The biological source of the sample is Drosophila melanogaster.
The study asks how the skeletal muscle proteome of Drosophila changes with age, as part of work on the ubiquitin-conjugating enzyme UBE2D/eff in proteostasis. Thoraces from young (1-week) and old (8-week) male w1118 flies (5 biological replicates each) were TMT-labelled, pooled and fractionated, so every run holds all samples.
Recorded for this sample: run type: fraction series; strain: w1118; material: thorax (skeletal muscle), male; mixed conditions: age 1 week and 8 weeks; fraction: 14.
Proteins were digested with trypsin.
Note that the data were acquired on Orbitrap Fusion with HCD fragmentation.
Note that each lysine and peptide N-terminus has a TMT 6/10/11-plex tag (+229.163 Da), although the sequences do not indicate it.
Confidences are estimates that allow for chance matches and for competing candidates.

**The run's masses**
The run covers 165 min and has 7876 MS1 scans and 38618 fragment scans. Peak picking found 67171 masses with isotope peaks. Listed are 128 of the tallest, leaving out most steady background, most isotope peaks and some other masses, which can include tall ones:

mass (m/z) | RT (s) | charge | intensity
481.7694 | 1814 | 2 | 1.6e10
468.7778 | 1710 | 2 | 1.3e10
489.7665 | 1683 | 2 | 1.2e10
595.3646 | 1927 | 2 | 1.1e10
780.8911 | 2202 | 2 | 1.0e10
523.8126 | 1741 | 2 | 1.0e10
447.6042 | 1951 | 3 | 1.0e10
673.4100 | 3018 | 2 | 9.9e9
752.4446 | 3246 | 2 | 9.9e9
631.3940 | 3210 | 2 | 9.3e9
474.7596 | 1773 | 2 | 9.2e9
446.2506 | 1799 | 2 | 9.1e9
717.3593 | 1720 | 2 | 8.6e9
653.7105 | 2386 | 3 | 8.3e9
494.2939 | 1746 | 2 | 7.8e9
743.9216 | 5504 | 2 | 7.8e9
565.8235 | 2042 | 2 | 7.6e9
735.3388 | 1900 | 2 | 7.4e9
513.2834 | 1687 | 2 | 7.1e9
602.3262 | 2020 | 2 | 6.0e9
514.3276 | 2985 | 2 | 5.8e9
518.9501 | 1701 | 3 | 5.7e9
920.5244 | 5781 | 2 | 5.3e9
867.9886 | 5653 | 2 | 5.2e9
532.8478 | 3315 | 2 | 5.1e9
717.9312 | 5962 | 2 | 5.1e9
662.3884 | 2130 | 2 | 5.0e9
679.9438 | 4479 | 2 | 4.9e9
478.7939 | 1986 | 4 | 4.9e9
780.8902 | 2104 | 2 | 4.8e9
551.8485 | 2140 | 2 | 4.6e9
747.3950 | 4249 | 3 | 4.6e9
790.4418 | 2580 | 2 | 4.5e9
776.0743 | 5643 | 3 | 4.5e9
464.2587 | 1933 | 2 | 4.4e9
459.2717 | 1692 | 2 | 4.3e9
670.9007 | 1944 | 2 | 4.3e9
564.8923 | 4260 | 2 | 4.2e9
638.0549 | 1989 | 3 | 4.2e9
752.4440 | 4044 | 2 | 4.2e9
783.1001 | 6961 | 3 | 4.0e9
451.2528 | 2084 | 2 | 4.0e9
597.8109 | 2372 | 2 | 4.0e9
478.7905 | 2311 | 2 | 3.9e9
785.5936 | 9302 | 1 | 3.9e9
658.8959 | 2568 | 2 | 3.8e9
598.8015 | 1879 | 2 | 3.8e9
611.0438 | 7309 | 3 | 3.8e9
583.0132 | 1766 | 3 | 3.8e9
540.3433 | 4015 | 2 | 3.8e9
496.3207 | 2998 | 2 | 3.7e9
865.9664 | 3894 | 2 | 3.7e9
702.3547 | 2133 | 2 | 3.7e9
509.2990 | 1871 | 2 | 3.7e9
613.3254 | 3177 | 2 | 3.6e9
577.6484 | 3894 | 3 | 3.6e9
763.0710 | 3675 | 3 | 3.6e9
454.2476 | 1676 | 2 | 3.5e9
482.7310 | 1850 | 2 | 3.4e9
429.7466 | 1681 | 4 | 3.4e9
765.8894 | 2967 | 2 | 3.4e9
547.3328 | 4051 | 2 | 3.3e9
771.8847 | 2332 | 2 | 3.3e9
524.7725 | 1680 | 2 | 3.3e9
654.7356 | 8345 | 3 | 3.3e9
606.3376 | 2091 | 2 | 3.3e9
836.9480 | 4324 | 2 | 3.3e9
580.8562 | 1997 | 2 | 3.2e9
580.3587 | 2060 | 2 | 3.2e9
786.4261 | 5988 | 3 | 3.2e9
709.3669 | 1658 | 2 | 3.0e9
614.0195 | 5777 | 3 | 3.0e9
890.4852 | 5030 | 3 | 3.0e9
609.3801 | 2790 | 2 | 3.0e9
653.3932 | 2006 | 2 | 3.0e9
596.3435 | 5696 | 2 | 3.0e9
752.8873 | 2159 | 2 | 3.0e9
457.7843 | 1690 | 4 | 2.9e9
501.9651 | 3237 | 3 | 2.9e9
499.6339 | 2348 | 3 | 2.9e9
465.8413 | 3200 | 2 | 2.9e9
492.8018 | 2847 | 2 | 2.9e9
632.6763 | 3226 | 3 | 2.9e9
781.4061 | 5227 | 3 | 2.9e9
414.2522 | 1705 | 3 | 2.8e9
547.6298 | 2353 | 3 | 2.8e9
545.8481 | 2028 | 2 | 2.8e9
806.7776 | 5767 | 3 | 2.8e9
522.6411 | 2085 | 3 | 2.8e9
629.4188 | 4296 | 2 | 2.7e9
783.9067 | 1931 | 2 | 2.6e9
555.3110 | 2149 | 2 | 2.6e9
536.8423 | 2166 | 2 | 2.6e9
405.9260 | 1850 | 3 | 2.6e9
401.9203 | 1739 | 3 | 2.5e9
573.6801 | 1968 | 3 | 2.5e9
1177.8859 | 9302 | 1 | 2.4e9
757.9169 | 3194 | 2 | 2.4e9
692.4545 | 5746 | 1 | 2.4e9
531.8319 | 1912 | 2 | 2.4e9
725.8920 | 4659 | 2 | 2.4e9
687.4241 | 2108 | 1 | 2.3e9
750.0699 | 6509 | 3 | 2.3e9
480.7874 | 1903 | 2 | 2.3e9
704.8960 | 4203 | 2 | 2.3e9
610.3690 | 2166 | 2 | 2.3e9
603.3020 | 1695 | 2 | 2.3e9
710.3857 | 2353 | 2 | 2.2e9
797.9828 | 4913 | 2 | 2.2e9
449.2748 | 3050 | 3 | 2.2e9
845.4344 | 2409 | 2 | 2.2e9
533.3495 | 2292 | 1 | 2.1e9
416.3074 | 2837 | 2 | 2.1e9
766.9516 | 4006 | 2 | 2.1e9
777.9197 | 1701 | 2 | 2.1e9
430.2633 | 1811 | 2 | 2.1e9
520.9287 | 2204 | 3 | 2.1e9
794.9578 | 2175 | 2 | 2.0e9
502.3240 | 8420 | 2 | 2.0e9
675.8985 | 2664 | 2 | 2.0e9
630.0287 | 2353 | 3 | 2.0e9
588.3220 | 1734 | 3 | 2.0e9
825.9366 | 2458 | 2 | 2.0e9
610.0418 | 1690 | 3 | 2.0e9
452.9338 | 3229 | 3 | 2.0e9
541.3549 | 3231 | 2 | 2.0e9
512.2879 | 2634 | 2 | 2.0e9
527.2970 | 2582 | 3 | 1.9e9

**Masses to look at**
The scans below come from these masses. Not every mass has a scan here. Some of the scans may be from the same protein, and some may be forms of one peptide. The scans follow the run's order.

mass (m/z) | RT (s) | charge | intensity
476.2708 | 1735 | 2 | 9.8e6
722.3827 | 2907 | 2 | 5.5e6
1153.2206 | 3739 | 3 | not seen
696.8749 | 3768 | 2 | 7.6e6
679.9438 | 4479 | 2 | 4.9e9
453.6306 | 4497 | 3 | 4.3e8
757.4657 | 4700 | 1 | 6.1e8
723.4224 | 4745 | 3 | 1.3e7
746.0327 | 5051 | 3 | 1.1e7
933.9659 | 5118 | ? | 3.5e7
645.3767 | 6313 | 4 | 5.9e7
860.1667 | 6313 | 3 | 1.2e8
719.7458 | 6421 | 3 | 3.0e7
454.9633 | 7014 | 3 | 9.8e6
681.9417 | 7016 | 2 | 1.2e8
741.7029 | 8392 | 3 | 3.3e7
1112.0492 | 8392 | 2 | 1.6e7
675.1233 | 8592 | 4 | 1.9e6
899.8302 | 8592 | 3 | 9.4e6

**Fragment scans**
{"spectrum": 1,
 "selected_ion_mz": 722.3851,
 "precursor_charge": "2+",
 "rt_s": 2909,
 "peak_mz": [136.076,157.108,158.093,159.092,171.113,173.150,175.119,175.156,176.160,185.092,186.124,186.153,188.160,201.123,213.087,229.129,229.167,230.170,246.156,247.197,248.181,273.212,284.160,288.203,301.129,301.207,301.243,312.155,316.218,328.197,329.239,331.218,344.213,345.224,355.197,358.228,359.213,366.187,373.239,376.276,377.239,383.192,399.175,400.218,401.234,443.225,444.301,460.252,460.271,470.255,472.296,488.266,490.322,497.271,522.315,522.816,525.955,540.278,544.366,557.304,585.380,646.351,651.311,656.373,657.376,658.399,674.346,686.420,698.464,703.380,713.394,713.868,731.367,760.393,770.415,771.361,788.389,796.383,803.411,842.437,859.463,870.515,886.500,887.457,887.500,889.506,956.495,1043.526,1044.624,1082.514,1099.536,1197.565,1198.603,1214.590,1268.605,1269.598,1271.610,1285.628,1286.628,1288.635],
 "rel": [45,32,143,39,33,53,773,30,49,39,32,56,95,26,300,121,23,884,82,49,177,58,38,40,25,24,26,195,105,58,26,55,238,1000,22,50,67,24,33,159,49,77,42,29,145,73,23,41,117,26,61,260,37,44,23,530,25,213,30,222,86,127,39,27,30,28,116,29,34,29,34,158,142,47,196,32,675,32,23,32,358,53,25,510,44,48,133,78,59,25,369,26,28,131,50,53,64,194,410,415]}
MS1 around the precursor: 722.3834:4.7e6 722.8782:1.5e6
Top hit: NGSWGGVPDVAR
Probability: 90%
Peak identities: y1-H2O 157.108; y1-NH3 158.093; imm. W 159.092; int VA 171.113; y1 175.119; int PD-CO 185.092; int PD 213.087; y2-NH3 229.129; whole tag 230.170; y2 246.156; int WGG 301.129; int VPD 312.155; a1 316.218; y3-NH3 328.197; b1 344.213; y3 345.224; a2 373.239; int PDVA 383.192; b2 401.234; y4-NH3 443.225; y4 460.252; a3 460.271; b3-H2O 470.255; b3 488.266; y5-NH3 540.278; y5 557.304; a4 646.351; y6 656.373; b4 674.346; y7 713.394; p-NH3²⁺ 713.868; b5 731.367; a6 760.393; y8 770.415; b6-NH3 771.361; b6 788.389; a7 859.463; b7 887.457; y9 956.495; y10 1043.526; b9-NH3 1082.514; b9 1099.536; b10 1198.603

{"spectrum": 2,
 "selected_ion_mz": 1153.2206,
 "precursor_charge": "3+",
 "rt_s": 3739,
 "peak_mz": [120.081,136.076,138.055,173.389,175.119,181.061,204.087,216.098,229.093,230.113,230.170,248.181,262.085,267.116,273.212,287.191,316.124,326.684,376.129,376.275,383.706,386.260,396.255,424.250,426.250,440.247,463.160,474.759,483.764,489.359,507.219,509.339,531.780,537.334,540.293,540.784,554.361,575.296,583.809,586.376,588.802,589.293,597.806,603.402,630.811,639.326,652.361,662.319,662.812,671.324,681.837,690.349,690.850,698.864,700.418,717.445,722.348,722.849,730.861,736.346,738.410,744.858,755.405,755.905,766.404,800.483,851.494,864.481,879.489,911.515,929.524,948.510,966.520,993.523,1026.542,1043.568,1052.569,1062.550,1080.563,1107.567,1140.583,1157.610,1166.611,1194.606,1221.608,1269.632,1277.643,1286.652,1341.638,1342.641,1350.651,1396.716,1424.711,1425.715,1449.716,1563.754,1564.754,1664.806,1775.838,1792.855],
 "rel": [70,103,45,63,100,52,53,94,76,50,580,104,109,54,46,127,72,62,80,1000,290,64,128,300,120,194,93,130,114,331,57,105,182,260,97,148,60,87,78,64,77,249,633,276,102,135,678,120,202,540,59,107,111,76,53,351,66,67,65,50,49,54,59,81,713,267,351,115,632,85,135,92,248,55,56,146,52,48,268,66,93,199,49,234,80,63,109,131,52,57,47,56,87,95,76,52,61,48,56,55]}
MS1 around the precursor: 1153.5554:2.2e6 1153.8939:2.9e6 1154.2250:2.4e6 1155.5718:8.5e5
Top hit: GHLDNISNNM[Oxidation]FIGATNYENNEM[Oxidation]NNIK
Probability: 99%
Peak identities: imm. F 120.081; imm. Y 136.076; int TN 216.098; int NN 229.093; int GAT 230.113; whole tag 230.170; int NM[Oxidation] 262.085; b1 287.191; int SNN 316.124; b4²⁺ 326.684; int NNM[Oxidation] 376.129; y1 376.275; b5²⁺ 383.706; a2 396.255; b2 424.250; b6²⁺ 440.247; int SNNM[Oxidation] 463.160; b7-H2O²⁺ 474.759; b7²⁺ 483.764; y2 489.359; a3 509.339; b8-H2O²⁺ 531.780; b3 537.334; b8²⁺ 540.784; y3-NH3 586.376; b9-H2O²⁺ 588.802; b9-NH3²⁺ 589.293; b9²⁺ 597.806; y3 603.402; b4 652.361; b10-H2O²⁺ 662.319; b10-NH3²⁺ 662.812; b10²⁺ 671.324; y4-NH3 700.418; y4 717.445; b11-NH3²⁺ 736.346; a5 738.410; b11²⁺ 744.858; b5 766.404; y5-CH4SO 800.483; a6 851.494; y5 864.481; b6 879.489; y6-CH4SO 929.524; b7-H2O 948.510; b7 966.520; y6 993.523; y7-CH4SO 1043.568; a8 1052.569; b8-H2O 1062.550; b8 1080.563; y7 1107.567; y8-CH4SO 1157.610; a9 1166.611; b9 1194.606; y8 1221.608; b10-CH4SO 1277.643; y9-CH4SO 1286.652; b10 1341.638; b10 iso1 1342.641; y9 1350.651; b11-CH4SO 1424.711; b11-CH4SO iso1 1425.715; y10-CH4SO 1449.716; y11-CH4SO 1563.754; y11-CH4SO iso1 1564.754; y12-CH4SO 1664.806; y14-CH4SO 1792.855

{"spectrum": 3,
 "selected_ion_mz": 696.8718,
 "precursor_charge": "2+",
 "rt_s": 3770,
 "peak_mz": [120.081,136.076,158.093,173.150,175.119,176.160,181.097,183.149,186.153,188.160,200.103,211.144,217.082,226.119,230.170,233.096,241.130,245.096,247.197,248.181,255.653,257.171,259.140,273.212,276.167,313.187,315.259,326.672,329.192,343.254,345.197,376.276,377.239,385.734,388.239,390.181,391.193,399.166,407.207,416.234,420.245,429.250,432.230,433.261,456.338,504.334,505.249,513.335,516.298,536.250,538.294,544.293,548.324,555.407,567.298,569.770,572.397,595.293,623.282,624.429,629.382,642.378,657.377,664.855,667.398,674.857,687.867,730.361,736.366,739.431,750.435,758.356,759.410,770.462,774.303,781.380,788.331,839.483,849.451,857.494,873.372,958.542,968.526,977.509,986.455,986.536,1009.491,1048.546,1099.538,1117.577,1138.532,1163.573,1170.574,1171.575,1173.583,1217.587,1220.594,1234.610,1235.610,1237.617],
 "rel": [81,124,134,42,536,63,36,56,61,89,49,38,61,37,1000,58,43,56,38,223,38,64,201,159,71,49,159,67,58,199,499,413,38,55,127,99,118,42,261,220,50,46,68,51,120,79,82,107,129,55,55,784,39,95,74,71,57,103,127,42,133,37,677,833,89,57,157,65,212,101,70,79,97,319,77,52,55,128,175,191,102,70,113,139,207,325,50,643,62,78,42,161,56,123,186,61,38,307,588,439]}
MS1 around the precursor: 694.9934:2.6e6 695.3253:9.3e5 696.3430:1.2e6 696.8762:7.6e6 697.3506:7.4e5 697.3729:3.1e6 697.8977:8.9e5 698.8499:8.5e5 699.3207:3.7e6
Top hit: DAQILSEMTR
Probability: 99%
Peak identities: y1-NH3 158.093; y1 175.119; int AQ 200.103; int SE 217.082; whole tag 230.170; int MT 233.096; y2-NH3 259.140; y2 276.167; int AQI 313.187; b1 345.197; a2 388.239; y3-NH3 390.181; y3 407.207; b2 416.234; a3 516.298; y4 536.250; b3 544.293; y5 623.282; a4 629.382; b4 657.377; p-H2O²⁺ 687.867; y6 736.366; b5 770.462; b6-H2O 839.483; y7 849.451; b6 857.494; a7 958.542; b7-H2O 968.526; y8 977.509; b7 986.536; y9 1048.546; b8 1117.577

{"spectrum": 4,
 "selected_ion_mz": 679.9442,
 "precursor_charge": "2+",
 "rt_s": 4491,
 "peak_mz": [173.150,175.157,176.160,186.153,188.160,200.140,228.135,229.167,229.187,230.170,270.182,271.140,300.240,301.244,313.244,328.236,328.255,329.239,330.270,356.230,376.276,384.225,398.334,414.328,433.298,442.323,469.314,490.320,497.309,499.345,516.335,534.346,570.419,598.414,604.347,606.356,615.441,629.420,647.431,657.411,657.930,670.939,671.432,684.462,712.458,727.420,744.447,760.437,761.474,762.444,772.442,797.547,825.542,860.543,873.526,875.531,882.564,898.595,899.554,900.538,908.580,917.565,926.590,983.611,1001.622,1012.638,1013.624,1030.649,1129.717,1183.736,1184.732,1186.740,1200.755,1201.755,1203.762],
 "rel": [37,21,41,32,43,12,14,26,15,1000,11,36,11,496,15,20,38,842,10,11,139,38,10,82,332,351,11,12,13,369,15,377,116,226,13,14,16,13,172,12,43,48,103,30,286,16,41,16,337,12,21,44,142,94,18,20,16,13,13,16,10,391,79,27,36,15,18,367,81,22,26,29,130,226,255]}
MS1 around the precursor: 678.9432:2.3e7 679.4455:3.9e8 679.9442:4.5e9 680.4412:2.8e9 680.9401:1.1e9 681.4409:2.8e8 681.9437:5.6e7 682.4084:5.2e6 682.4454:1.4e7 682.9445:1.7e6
Top hit: VIGVNLTGK
Probability: 99%
Peak identities: int NL-CO 200.140; int NL 228.135; whole tag 230.170; int IGV 270.182; int GVN 271.140; a1 301.244; b1 329.239; y1 376.276; int IGVN 384.225; a2 414.328; y2 433.298; b2 442.323; b3 499.345; y3-H2O 516.335; y3 534.346; a4 570.419; b4 598.414; y4-H2O 629.420; y4 647.431; p-H2O²⁺ 670.939; p-NH3²⁺ 671.432; a5 684.462; b5 712.458; y5-NH3 744.447; y5 761.474; a6 797.547; b6 825.542; y6 860.543; a7 898.595; y7-H2O 899.554; y7-NH3 900.538; b7-H2O 908.580; y7 917.565; b7 926.590; b8 983.611; y8-H2O 1012.638; y8-NH3 1013.624; y8 1030.649

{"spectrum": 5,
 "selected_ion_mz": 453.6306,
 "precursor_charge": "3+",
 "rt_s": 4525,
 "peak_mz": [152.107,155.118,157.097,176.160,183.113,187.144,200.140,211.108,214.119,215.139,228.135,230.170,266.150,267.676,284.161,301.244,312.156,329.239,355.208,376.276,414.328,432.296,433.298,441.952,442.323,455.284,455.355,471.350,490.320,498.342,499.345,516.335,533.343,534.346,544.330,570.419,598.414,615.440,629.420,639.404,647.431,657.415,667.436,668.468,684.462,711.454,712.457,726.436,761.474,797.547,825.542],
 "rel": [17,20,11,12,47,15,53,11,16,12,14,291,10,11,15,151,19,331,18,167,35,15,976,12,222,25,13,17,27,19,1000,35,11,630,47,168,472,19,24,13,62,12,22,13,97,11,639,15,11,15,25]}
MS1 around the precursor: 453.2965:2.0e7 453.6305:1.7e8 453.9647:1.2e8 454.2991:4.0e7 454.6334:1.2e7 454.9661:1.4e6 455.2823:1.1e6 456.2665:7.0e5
The same neutral mass as scan 4, at another charge. Shared peaks include scan 4's b4, b5, b6, y1, y2, y3, y4 and y5.
Top hit: VIGVNLTGK
Probability: 99%
Peak identities: int GV 157.097; int LT-CO 187.144; int NL-CO 200.140; int VN 214.119; int LT 215.139; int NL 228.135; whole tag 230.170; y3²⁺ 267.676; a1 301.244; b1 329.239; y1 376.276; a2 414.328; y2 433.298; b2 442.323; a3 471.350; b3 499.345; y3-H2O 516.335; y3 534.346; a4 570.419; b4 598.414; y4-H2O 629.420; y4 647.431; a5 684.462; b5 712.457; y5 761.474; a6 797.547; b6 825.542

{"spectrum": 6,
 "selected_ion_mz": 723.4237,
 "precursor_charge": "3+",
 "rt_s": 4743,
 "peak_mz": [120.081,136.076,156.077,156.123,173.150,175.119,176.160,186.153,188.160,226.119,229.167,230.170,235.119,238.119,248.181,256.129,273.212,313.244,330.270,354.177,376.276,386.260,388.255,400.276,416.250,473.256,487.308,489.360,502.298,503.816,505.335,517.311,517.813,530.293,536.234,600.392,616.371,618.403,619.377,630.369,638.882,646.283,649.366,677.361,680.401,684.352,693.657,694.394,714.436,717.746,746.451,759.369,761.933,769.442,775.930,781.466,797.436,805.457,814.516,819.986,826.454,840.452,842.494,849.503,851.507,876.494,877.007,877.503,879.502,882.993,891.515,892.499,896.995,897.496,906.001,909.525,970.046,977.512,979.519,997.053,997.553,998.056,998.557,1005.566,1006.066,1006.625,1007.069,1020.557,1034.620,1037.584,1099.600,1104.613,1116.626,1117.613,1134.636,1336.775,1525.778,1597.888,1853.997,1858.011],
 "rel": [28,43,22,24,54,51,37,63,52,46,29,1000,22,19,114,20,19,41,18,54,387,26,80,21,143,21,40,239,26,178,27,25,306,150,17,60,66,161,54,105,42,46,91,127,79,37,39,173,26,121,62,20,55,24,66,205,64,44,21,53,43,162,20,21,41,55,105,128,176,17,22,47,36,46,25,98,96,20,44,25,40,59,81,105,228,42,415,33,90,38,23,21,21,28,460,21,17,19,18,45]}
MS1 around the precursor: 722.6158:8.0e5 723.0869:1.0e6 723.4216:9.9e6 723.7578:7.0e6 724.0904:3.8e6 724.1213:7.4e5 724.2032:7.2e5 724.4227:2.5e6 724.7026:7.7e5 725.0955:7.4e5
Top hit: WNFKPQQYEIK
Probability: 99%
Peak identities: imm. F 120.081; imm. Y 136.076; int PQ 226.119; whole tag 230.170; int PQQ 354.177; y1 376.276; a1 388.255; b1 416.250; y2 489.360; a2 502.298; int FK 505.335; b4²⁺ 517.813; b2 530.293; y3-H2O 600.392; y3 618.403; int NFK 619.377; b6²⁺ 630.369; int PQQYE 646.283; a3 649.366; b3 677.361; b7²⁺ 694.394; p-NH3³⁺ 717.746; y8²⁺ 746.451; int PQQYEI 759.369; b8²⁺ 775.930; y4 781.466; y9²⁺ 819.986; b9²⁺ 840.452; y10²⁺ 877.007; y10²⁺ iso1 877.503; y5-H2O 891.515; y5-NH3 892.499; b10²⁺ 896.995; b10²⁺ iso1 897.496; y5 909.525; a4 1006.625; y6-NH3 1020.557; b4 1034.620; y6 1037.584; y7-H2O 1116.626; y7-NH3 1117.613; y7 1134.636

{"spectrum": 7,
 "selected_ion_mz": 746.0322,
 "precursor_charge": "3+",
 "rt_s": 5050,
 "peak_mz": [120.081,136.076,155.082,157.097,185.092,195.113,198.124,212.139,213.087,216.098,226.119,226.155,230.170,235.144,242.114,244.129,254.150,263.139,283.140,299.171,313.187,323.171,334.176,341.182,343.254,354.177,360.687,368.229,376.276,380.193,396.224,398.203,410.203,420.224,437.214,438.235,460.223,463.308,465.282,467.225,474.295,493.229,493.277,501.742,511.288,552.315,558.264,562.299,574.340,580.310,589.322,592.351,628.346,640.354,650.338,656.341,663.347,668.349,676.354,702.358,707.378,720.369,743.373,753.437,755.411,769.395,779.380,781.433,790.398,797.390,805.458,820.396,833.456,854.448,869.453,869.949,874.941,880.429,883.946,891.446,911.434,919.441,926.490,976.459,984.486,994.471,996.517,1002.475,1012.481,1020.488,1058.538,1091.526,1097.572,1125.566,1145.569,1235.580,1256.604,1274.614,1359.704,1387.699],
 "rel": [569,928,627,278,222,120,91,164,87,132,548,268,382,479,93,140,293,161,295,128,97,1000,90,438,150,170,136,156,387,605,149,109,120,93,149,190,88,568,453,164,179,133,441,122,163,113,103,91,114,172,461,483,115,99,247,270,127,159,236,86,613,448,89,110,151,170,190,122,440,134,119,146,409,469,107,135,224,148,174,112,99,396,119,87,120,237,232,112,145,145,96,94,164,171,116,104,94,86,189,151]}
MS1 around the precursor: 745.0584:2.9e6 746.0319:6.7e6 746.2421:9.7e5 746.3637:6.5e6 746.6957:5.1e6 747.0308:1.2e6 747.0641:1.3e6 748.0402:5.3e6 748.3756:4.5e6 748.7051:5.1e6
Top hit: LMDSNETASGFFDESK
Probability: 99%
Peak identities: imm. F 120.081; int ASG 216.098; whole tag 230.170; b1 343.254; y1 376.276; y2 463.308; b2 474.295; y3-H2O 574.340; b3 589.322; y3 592.351; b4 676.354; y4 707.378; b5 790.398; y5 854.448; a6 891.446; b6 919.441; y6-NH3 984.486; b7-H2O 1002.475; b7 1020.488; y7 1058.538; b8 1091.526; y8 1145.569; b10 1235.580

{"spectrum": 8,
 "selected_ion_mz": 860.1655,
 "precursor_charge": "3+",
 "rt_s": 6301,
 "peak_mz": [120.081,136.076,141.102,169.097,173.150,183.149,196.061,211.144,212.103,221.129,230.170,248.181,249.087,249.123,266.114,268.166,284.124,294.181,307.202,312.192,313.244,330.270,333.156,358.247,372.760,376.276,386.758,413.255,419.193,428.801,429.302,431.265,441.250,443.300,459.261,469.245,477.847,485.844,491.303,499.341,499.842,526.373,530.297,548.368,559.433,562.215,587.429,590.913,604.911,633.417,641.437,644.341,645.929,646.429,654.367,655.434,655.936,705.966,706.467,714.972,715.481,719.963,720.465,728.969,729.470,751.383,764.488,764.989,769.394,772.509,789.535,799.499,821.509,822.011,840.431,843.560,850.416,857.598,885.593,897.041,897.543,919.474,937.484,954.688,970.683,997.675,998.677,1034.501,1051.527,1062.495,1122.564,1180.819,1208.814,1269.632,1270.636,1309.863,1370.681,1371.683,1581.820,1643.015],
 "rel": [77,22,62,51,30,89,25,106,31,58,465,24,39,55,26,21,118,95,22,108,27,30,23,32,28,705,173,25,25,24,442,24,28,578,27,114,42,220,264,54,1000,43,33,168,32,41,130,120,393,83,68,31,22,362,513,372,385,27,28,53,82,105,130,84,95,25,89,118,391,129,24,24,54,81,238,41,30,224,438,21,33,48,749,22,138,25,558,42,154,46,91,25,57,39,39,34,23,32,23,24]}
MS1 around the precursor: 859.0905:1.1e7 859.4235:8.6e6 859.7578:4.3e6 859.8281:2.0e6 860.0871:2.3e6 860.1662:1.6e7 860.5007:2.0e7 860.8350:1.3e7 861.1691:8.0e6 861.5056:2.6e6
Top hit: KQGLLPLTFANPADYDK
Probability: 99%
Peak identities: imm. F 120.081; imm. Y 136.076; int PA-CO 141.102; int PA 169.097; int LP-CO 183.149; int LP 211.144; int NP 212.103; int TF-CO 221.129; whole tag 230.170; int TF 249.123; int PAD 284.124; int PLT-H2O 294.181; int PLT 312.192; int FAN 333.156; b2²⁺ 358.247; y1 376.276; b3²⁺ 386.758; b4²⁺ 443.300; int PLTF 459.261; y6²⁺ 469.245; y2 491.303; b5²⁺ 499.842; int PLTFA 530.297; b6²⁺ 548.368; a1 559.433; int PADYD 562.215; b1 587.429; b7²⁺ 604.911; int PLTFAN 644.341; b8-H2O²⁺ 646.429; y3 654.367; b8²⁺ 655.434; b8²⁺ iso1 655.936; b2 715.481; b9-H2O²⁺ 719.963; b9-H2O²⁺ iso1 720.465; b9²⁺ 728.969; b9²⁺ iso1 729.470; y4-H2O 751.383; b10²⁺ 764.488; b10²⁺ iso1 764.989; y4 769.394; b3 772.509; b11²⁺ 821.509; b11²⁺ iso1 822.011; y5 840.431; a4 857.598; b4 885.593; b13-NH3²⁺ 897.041; b13-NH3²⁺ iso1 897.543; y6-H2O 919.474; y6 937.484; a5 970.683; b5 998.677; y7-NH3 1034.501; y7 1051.527; y8 1122.564; a7 1180.819; b7 1208.814; y9 1269.632; y9 iso1 1270.636; b8 1309.863; y10 1370.681; y10 iso1 1371.683

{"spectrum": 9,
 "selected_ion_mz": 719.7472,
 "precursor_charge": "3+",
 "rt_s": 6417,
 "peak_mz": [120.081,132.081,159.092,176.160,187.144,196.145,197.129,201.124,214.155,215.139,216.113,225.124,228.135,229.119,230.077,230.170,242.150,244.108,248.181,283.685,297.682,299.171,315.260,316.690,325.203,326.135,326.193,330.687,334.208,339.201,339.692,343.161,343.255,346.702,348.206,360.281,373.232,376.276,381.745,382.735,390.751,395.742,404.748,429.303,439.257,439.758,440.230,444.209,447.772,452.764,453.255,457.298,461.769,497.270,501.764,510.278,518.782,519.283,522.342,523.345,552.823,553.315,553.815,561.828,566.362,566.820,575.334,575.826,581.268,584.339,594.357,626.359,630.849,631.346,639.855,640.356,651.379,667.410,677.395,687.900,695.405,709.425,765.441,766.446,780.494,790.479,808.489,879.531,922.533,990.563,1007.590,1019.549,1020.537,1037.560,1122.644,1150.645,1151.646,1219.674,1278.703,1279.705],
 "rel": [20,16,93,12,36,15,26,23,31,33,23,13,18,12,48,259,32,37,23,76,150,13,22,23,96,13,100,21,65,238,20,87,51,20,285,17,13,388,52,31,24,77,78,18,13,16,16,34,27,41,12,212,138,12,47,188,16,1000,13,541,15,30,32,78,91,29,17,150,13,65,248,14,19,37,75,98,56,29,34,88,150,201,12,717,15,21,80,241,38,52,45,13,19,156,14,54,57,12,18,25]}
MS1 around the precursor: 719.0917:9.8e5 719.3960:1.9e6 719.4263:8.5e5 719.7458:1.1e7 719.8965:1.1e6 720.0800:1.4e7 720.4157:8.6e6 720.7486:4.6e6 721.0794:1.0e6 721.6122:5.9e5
Top hit: LNHTLNDLQIGWFK
Probability: 99%
Peak identities: imm. F 120.081; imm. W 159.092; int TL-CO 187.144; int TL-H2O 197.129; int DL-CO 201.124; int LQ-CO 214.155; int TL 215.139; int GW-CO 216.113; int LN 228.135; int DL 229.119; int ND 230.077; whole tag 230.170; int LQ 242.150; int GW 244.108; b3²⁺ 297.682; int QIG 299.171; a1 315.260; b4-H2O²⁺ 339.201; b4-NH3²⁺ 339.692; int LND 343.161; b1 343.255; y3-NH3²⁺ 346.702; b4²⁺ 348.206; y1 376.276; b5-H2O²⁺ 395.742; b5²⁺ 404.748; a2 429.303; int TLND 444.209; b6-H2O²⁺ 452.764; b6-NH3²⁺ 453.255; b2 457.298; b6²⁺ 461.769; b7-H2O²⁺ 510.278; b7²⁺ 519.283; y2 523.345; a3 566.362; b8-H2O²⁺ 566.820; b8²⁺ 575.826; b3 594.357; b9-H2O²⁺ 630.849; b9-NH3²⁺ 631.346; b9²⁺ 639.855; b9²⁺ iso1 640.356; a4 667.410; b4-H2O 677.395; b4 695.405; y3 709.425; y4 766.446; a5 780.494; b5-H2O 790.479; b5 808.489; y5 879.531; b6 922.533; y6-NH3 990.563; y6 1007.590; b7-H2O 1019.549; b7-NH3 1020.537; b7 1037.560; a8 1122.644; b8 1150.645; b8 iso1 1151.646; b9 1278.703; b9 iso1 1279.705

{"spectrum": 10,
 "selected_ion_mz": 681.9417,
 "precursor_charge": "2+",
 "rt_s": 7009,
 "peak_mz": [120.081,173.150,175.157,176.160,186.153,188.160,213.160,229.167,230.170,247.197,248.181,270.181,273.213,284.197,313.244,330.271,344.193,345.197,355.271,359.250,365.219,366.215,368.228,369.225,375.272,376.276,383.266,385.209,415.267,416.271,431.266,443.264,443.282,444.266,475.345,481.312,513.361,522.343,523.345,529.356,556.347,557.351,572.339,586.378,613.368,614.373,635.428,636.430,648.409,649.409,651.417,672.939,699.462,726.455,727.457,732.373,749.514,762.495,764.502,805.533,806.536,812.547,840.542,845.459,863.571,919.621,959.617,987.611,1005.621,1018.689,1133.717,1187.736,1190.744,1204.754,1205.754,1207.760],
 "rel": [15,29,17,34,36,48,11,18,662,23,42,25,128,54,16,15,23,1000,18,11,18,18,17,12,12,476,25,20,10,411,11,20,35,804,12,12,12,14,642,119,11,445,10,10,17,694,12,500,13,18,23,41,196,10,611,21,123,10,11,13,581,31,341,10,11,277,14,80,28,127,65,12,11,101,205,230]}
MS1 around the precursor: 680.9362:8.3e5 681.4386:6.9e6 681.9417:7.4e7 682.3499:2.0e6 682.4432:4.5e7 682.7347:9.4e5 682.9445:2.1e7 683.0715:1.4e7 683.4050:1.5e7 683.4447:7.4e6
Top hit: DVIGIIFK
Probability: 99%
Peak identities: imm. F 120.081; int VI 213.160; whole tag 230.170; int VIG 270.181; int IGI 284.197; b1 345.197; y1-NH3 359.250; y1 376.276; int VIGI 383.266; a2 416.271; int GIIF 431.266; b2 444.266; y2 523.345; a3 529.356; b3 557.351; a4 586.378; b4 614.373; y3 636.430; p-H2O²⁺ 672.939; a5 699.462; b5 727.457; y4 749.514; y5 806.536; a6 812.547; b6 840.542; y6 919.621; a7 959.617; b7 987.611; y7 1018.689

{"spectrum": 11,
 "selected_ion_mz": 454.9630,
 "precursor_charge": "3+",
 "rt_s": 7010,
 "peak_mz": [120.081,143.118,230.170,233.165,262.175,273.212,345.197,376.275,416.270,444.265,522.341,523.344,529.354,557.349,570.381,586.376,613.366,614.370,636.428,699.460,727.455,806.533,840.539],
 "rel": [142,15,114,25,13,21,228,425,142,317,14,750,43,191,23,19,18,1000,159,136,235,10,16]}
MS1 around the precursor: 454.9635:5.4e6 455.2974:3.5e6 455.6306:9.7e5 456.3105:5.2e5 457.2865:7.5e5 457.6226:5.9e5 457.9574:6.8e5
The same neutral mass as scan 10, in a different charge state and at about the same time. The peaks in common include that scan's b3, b4, b5, b6, y1, y2, y3 and y5.
Top hit: DVIGIIFK
Probability: 99%
Peak identities: imm. F 120.081; whole tag 230.170; y2²⁺ 262.175; b1 345.197; y1 376.275; a2 416.270; b2 444.265; y2 523.344; a3 529.354; b3 557.349; a4 586.376; b4 614.370; y3 636.428; a5 699.460; b5 727.455; y5 806.533; b6 840.539

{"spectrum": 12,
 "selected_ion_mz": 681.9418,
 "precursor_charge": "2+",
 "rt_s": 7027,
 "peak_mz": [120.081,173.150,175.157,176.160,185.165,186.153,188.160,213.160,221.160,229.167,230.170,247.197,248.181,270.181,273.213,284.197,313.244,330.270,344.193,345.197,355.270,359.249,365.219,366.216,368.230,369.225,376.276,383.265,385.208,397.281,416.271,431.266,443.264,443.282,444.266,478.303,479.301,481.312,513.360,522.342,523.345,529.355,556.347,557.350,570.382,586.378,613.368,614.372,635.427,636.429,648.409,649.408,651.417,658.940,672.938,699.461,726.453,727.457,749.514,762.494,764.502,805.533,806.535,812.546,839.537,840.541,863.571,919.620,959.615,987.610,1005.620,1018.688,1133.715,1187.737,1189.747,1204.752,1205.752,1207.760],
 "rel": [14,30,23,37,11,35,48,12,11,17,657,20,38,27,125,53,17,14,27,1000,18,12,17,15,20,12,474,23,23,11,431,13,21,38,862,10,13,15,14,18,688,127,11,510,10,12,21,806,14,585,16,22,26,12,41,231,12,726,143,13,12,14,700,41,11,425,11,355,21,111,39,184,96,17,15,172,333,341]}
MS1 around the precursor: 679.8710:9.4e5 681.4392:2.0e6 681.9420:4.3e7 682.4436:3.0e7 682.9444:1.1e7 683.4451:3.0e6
Same precursor as scan 10 and at about the same time. The peaks in common include scan 10's b7, y1, y2, y3, y4, y5, y6 and y7.
Top hit: DVIGIIFK
Probability: 99%
Peak identities: imm. F 120.081; int VI-CO 185.165; int VI 213.160; whole tag 230.170; int VIG 270.181; int IGI 284.197; b1 345.197; y1-NH3 359.249; y1 376.276; int VIGI 383.265; int IGII 397.281; a2 416.271; int GIIF 431.266; b2 444.266; y2 523.345; a3 529.355; b3 557.350; a4 586.378; b4 614.372; y3 636.429; p-H2O²⁺ 672.938; a5 699.461; b5 727.457; y4 749.514; y5 806.535; a6 812.546; b6 840.541; y6 919.620; a7 959.615; b7 987.610; y7 1018.688

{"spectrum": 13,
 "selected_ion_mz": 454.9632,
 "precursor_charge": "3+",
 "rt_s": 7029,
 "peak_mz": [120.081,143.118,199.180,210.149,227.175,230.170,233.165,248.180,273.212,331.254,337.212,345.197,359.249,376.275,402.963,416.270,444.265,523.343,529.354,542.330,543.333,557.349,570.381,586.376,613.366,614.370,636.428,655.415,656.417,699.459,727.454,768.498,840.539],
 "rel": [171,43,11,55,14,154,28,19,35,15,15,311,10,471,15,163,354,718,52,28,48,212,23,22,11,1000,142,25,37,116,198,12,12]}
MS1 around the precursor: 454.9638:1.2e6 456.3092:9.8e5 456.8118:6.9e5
The same precursor as scan 11 and at about the same time. Recurring here: that scan's b2, b3, b4, b5, b6, y1, y2 and y3.
Top hit: DVIGIIFK
Probability: 99%
Peak identities: imm. F 120.081; int II-CO 199.180; int II 227.175; whole tag 230.170; b1 345.197; y1-NH3 359.249; y1 376.275; a2 416.270; b2 444.265; y2 523.343; a3 529.354; b3 557.349; a4 586.376; b4 614.370; y3 636.428; a5 699.459; b5 727.454; b6 840.539

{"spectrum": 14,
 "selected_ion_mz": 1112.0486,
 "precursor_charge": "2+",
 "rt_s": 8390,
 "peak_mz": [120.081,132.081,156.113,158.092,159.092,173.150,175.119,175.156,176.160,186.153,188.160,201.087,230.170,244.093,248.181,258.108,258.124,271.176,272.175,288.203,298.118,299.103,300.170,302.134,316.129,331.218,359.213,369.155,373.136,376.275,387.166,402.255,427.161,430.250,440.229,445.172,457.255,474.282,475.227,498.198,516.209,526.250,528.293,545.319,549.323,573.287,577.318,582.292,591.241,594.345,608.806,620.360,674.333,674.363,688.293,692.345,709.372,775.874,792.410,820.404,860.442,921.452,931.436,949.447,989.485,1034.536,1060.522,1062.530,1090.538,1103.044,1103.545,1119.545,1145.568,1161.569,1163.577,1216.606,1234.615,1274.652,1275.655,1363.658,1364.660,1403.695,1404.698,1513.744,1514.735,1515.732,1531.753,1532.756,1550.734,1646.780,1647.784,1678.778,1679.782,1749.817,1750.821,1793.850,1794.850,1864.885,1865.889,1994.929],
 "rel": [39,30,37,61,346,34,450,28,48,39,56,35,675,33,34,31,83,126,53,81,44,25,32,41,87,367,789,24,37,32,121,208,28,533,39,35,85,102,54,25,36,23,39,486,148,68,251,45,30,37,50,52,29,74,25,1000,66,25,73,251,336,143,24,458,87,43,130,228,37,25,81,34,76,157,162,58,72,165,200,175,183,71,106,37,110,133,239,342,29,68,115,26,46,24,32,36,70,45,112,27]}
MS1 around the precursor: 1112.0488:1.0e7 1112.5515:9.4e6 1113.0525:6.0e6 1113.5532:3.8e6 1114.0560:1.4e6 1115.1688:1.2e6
Top hit: EAFDQELTAEWEAWLR
Probability: 99%
Peak identities: imm. F 120.081; y1-NH3 158.092; imm. W 159.092; y1 175.119; int AE 201.087; whole tag 230.170; int DQ 244.093; int QE 258.108; int AW 258.124; y2-NH3 271.176; int WL-CO 272.175; y2 288.203; int EW-H2O 298.118; int WL 300.170; int TAE 302.134; int EW 316.129; a1 331.218; b1 359.213; int AEW-H2O 369.155; int DQE 373.136; int AEW 387.166; a2 402.255; int EWE-H2O 427.161; b2 430.250; int EWE 445.172; y3-NH3 457.255; y3 474.282; int AEWE 516.209; y4-NH3 528.293; y4 545.319; a3 549.323; b3 577.318; b4-H2O 674.333; y5 674.363; b4 692.345; a5 792.410; b5 820.404; y6 860.442; a6 921.452; b6-H2O 931.436; b6 949.447; y7 989.485; a7 1034.536; y8 1060.522; b7 1062.530; p-H2O²⁺ 1103.044; p-NH3²⁺ 1103.545; b8-H2O 1145.568; y9 1161.569; b8 1163.577; b9-H2O 1216.606; b9 1234.615; y10 1274.652; y10 iso1 1275.655; b10 1363.658; b10 iso1 1364.660; y11 1403.695; y11 iso1 1404.698; y12-H2O 1513.744; y12-NH3 1514.735; y12-NH3 iso1 1515.732; y12 1531.753; y12 iso1 1532.756; y13 1646.780; y13 iso1 1647.784; b12 1678.778; b12 iso1 1679.782; b13 1749.817; b13 iso1 1750.821; y14 1793.850; y14 iso1 1794.850; y15 1864.885

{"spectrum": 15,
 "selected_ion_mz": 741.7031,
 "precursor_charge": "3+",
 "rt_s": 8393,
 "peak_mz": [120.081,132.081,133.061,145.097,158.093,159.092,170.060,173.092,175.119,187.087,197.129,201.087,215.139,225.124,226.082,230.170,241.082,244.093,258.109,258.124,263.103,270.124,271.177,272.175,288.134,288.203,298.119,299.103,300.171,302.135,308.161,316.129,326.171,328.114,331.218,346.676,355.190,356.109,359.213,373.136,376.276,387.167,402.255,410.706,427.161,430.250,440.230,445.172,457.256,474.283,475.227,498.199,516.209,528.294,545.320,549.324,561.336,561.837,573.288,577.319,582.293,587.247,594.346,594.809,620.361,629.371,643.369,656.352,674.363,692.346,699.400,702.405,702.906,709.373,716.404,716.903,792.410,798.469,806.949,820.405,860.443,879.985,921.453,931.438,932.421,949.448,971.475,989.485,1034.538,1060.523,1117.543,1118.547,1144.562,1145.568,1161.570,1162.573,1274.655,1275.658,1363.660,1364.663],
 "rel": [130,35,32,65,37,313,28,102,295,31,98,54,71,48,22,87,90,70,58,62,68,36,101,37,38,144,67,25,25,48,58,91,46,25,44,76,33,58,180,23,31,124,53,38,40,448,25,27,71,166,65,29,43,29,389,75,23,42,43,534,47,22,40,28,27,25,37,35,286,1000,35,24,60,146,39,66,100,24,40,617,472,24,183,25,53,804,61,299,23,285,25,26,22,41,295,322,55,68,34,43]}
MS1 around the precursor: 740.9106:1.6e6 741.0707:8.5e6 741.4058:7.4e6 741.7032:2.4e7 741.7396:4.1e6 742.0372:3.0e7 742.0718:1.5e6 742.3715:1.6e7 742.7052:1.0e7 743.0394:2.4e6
The same neutral mass as scan 14, at another charge and at about the same time. The peaks in common include that scan's y3, y4, y5, y6, y7, y8, y9 and y10.
Top hit: EAFDQELTAEWEAWLR
Probability: 99%
Peak identities: imm. F 120.081; int TA-CO 145.097; y1-NH3 158.093; imm. W 159.092; int TA 173.092; y1 175.119; int LT-H2O 197.129; int AE 201.087; int LT 215.139; whole tag 230.170; int DQ 244.093; int QE 258.109; int AW 258.124; int FD 263.103; y2-NH3 271.177; int WL-CO 272.175; int EW-CO 288.134; y2 288.203; int EW-H2O 298.119; int WL 300.171; int TAE 302.135; int EW 316.129; a1 331.218; b1 359.213; int DQE 373.136; int AEW 387.167; a2 402.255; int EWE-H2O 427.161; b2 430.250; int EWE 445.172; y3-NH3 457.256; y3 474.283; int AEWE 516.209; y4-NH3 528.294; y4 545.320; a3 549.324; b3 577.319; y5-H2O 656.352; y5 674.363; b4 692.346; a5 792.410; b5 820.405; y6 860.443; a6 921.453; b6-H2O 931.438; b6-NH3 932.421; b6 949.448; y7-H2O 971.475; y7 989.485; y8 1060.523; b8-H2O 1145.568; y9 1161.570; y9 iso1 1162.573; y10 1274.655; y10 iso1 1275.658; b10 1363.660; b10 iso1 1364.663

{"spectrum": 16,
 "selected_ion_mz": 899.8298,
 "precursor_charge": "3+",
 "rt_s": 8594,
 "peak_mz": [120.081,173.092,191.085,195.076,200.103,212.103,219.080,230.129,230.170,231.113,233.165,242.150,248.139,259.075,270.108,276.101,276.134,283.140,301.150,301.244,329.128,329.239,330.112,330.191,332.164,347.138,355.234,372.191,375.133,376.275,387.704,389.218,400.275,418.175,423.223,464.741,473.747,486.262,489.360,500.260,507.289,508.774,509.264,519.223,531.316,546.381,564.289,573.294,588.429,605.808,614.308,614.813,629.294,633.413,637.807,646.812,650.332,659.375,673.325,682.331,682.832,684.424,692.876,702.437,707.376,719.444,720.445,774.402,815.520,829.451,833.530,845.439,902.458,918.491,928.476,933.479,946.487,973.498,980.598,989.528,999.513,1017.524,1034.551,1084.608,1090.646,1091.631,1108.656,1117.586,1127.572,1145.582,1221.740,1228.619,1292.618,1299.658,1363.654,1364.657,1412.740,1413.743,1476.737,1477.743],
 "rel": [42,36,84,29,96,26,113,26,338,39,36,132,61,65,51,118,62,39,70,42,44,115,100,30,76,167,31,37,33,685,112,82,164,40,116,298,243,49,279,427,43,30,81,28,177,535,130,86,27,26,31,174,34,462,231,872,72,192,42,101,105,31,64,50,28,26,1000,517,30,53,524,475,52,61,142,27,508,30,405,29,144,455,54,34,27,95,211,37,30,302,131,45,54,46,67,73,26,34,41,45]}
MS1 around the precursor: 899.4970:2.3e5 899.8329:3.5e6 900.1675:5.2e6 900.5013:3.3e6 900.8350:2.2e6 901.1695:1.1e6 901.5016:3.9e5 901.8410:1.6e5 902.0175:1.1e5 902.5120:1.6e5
Top hit: VAMQDATAQM[Oxidation]ALLQFISSGLK
Probability: 99%
Peak identities: imm. F 120.081; int AT 173.092; int M[Oxidation]A-CO 191.085; int AQ 200.103; int M[Oxidation]A 219.080; whole tag 230.170; int LQ 242.150; int QF-CO 248.139; int QM[Oxidation] 276.101; int QF 276.134; int TAQ-H2O 283.140; int TAQ 301.150; a1 301.244; b1 329.239; int M[Oxidation]AL 332.164; int AQM[Oxidation] 347.138; int LLQ 355.234; int MQD 375.133; y1 376.275; int LQF 389.218; b2 400.275; int AQM[Oxidation]A 418.175; y2 489.360; b3 531.316; y3 546.381; y4 633.413; b4 659.375; y5-H2O 702.437; y5 720.445; b5 774.402; y6-H2O 815.520; y6 833.530; b6 845.439; a7 918.491; b7-H2O 928.476; b7 946.487; y7 980.598; a8 989.528; b8-H2O 999.513; b8 1017.524; y8-H2O 1090.646; y8-NH3 1091.631; y8 1108.656; a9 1117.586; b9-H2O 1127.572; b9 1145.582; y9 1221.740; b10-CH4SO 1228.619; b10 1292.618; b11-CH4SO 1299.658; b11 1363.654; b11 iso1 1364.657; b12-CH4SO 1412.740; b12-CH4SO iso1 1413.743; b12 1476.737; b12 iso1 1477.743

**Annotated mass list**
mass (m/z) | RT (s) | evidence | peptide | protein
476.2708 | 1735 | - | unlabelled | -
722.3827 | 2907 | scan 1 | NGSWGGVPDVAR | mAcon1
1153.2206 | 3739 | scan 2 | GHLDNISNNM[Oxidation]FIGATNYENNEM[Oxidation]NNIK | mAcon1
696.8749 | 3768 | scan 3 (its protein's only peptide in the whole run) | DAQILSEMTR | Uncharacterized protein, isoform A (A8DYY0) (rests on one peptide)
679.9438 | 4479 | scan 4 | VIGVNLTGK | mAcon1
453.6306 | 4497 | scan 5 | VIGVNLTGK | mAcon1
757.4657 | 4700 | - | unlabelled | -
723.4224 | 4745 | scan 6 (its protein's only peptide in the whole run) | WNFKPQQYEIK | Cox11 (rests on one peptide)
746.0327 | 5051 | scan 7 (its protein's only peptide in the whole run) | LMDSNETASGFFDESK | Nup93-1 (rests on one peptide)
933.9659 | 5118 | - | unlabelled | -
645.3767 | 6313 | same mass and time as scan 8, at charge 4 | KQGLLPLTFANPADYDK | mAcon1
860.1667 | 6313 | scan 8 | KQGLLPLTFANPADYDK | mAcon1
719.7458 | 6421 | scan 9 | LNHTLNDLQIGWFK | mAcon1
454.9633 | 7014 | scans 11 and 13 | DVIGIIFK | LD39232p2 (M9NEW0)
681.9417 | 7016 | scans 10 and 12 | DVIGIIFK | LD39232p2 (M9NEW0)
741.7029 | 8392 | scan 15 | EAFDQELTAEWEAWLR | LD39232p2 (M9NEW0)
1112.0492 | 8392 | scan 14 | EAFDQELTAEWEAWLR | LD39232p2 (M9NEW0)
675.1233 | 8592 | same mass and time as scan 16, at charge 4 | VAMQDATAQM[Oxidation]ALLQFISSGLK | mAcon1
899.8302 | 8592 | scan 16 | VAMQDATAQM[Oxidation]ALLQFISSGLK | mAcon1

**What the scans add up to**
- Scans 1, 2, 4, 5, 8, 9 and 16: 6 peptides of Aconitate hydratase, mitochondrial (mAcon1, Q9VIE8). These scans cover residues 103-123, 236-244, 616-641, 645-656, 709-725 and 761-774 of its 787 residues.
- Scans 10, 11, 12, 13, 14 and 15: 2 peptides of LD39232p2 (Dmel\CG43346, M9NEW0). These scans cover residues 8-15 and 64-79 of its 150 residues.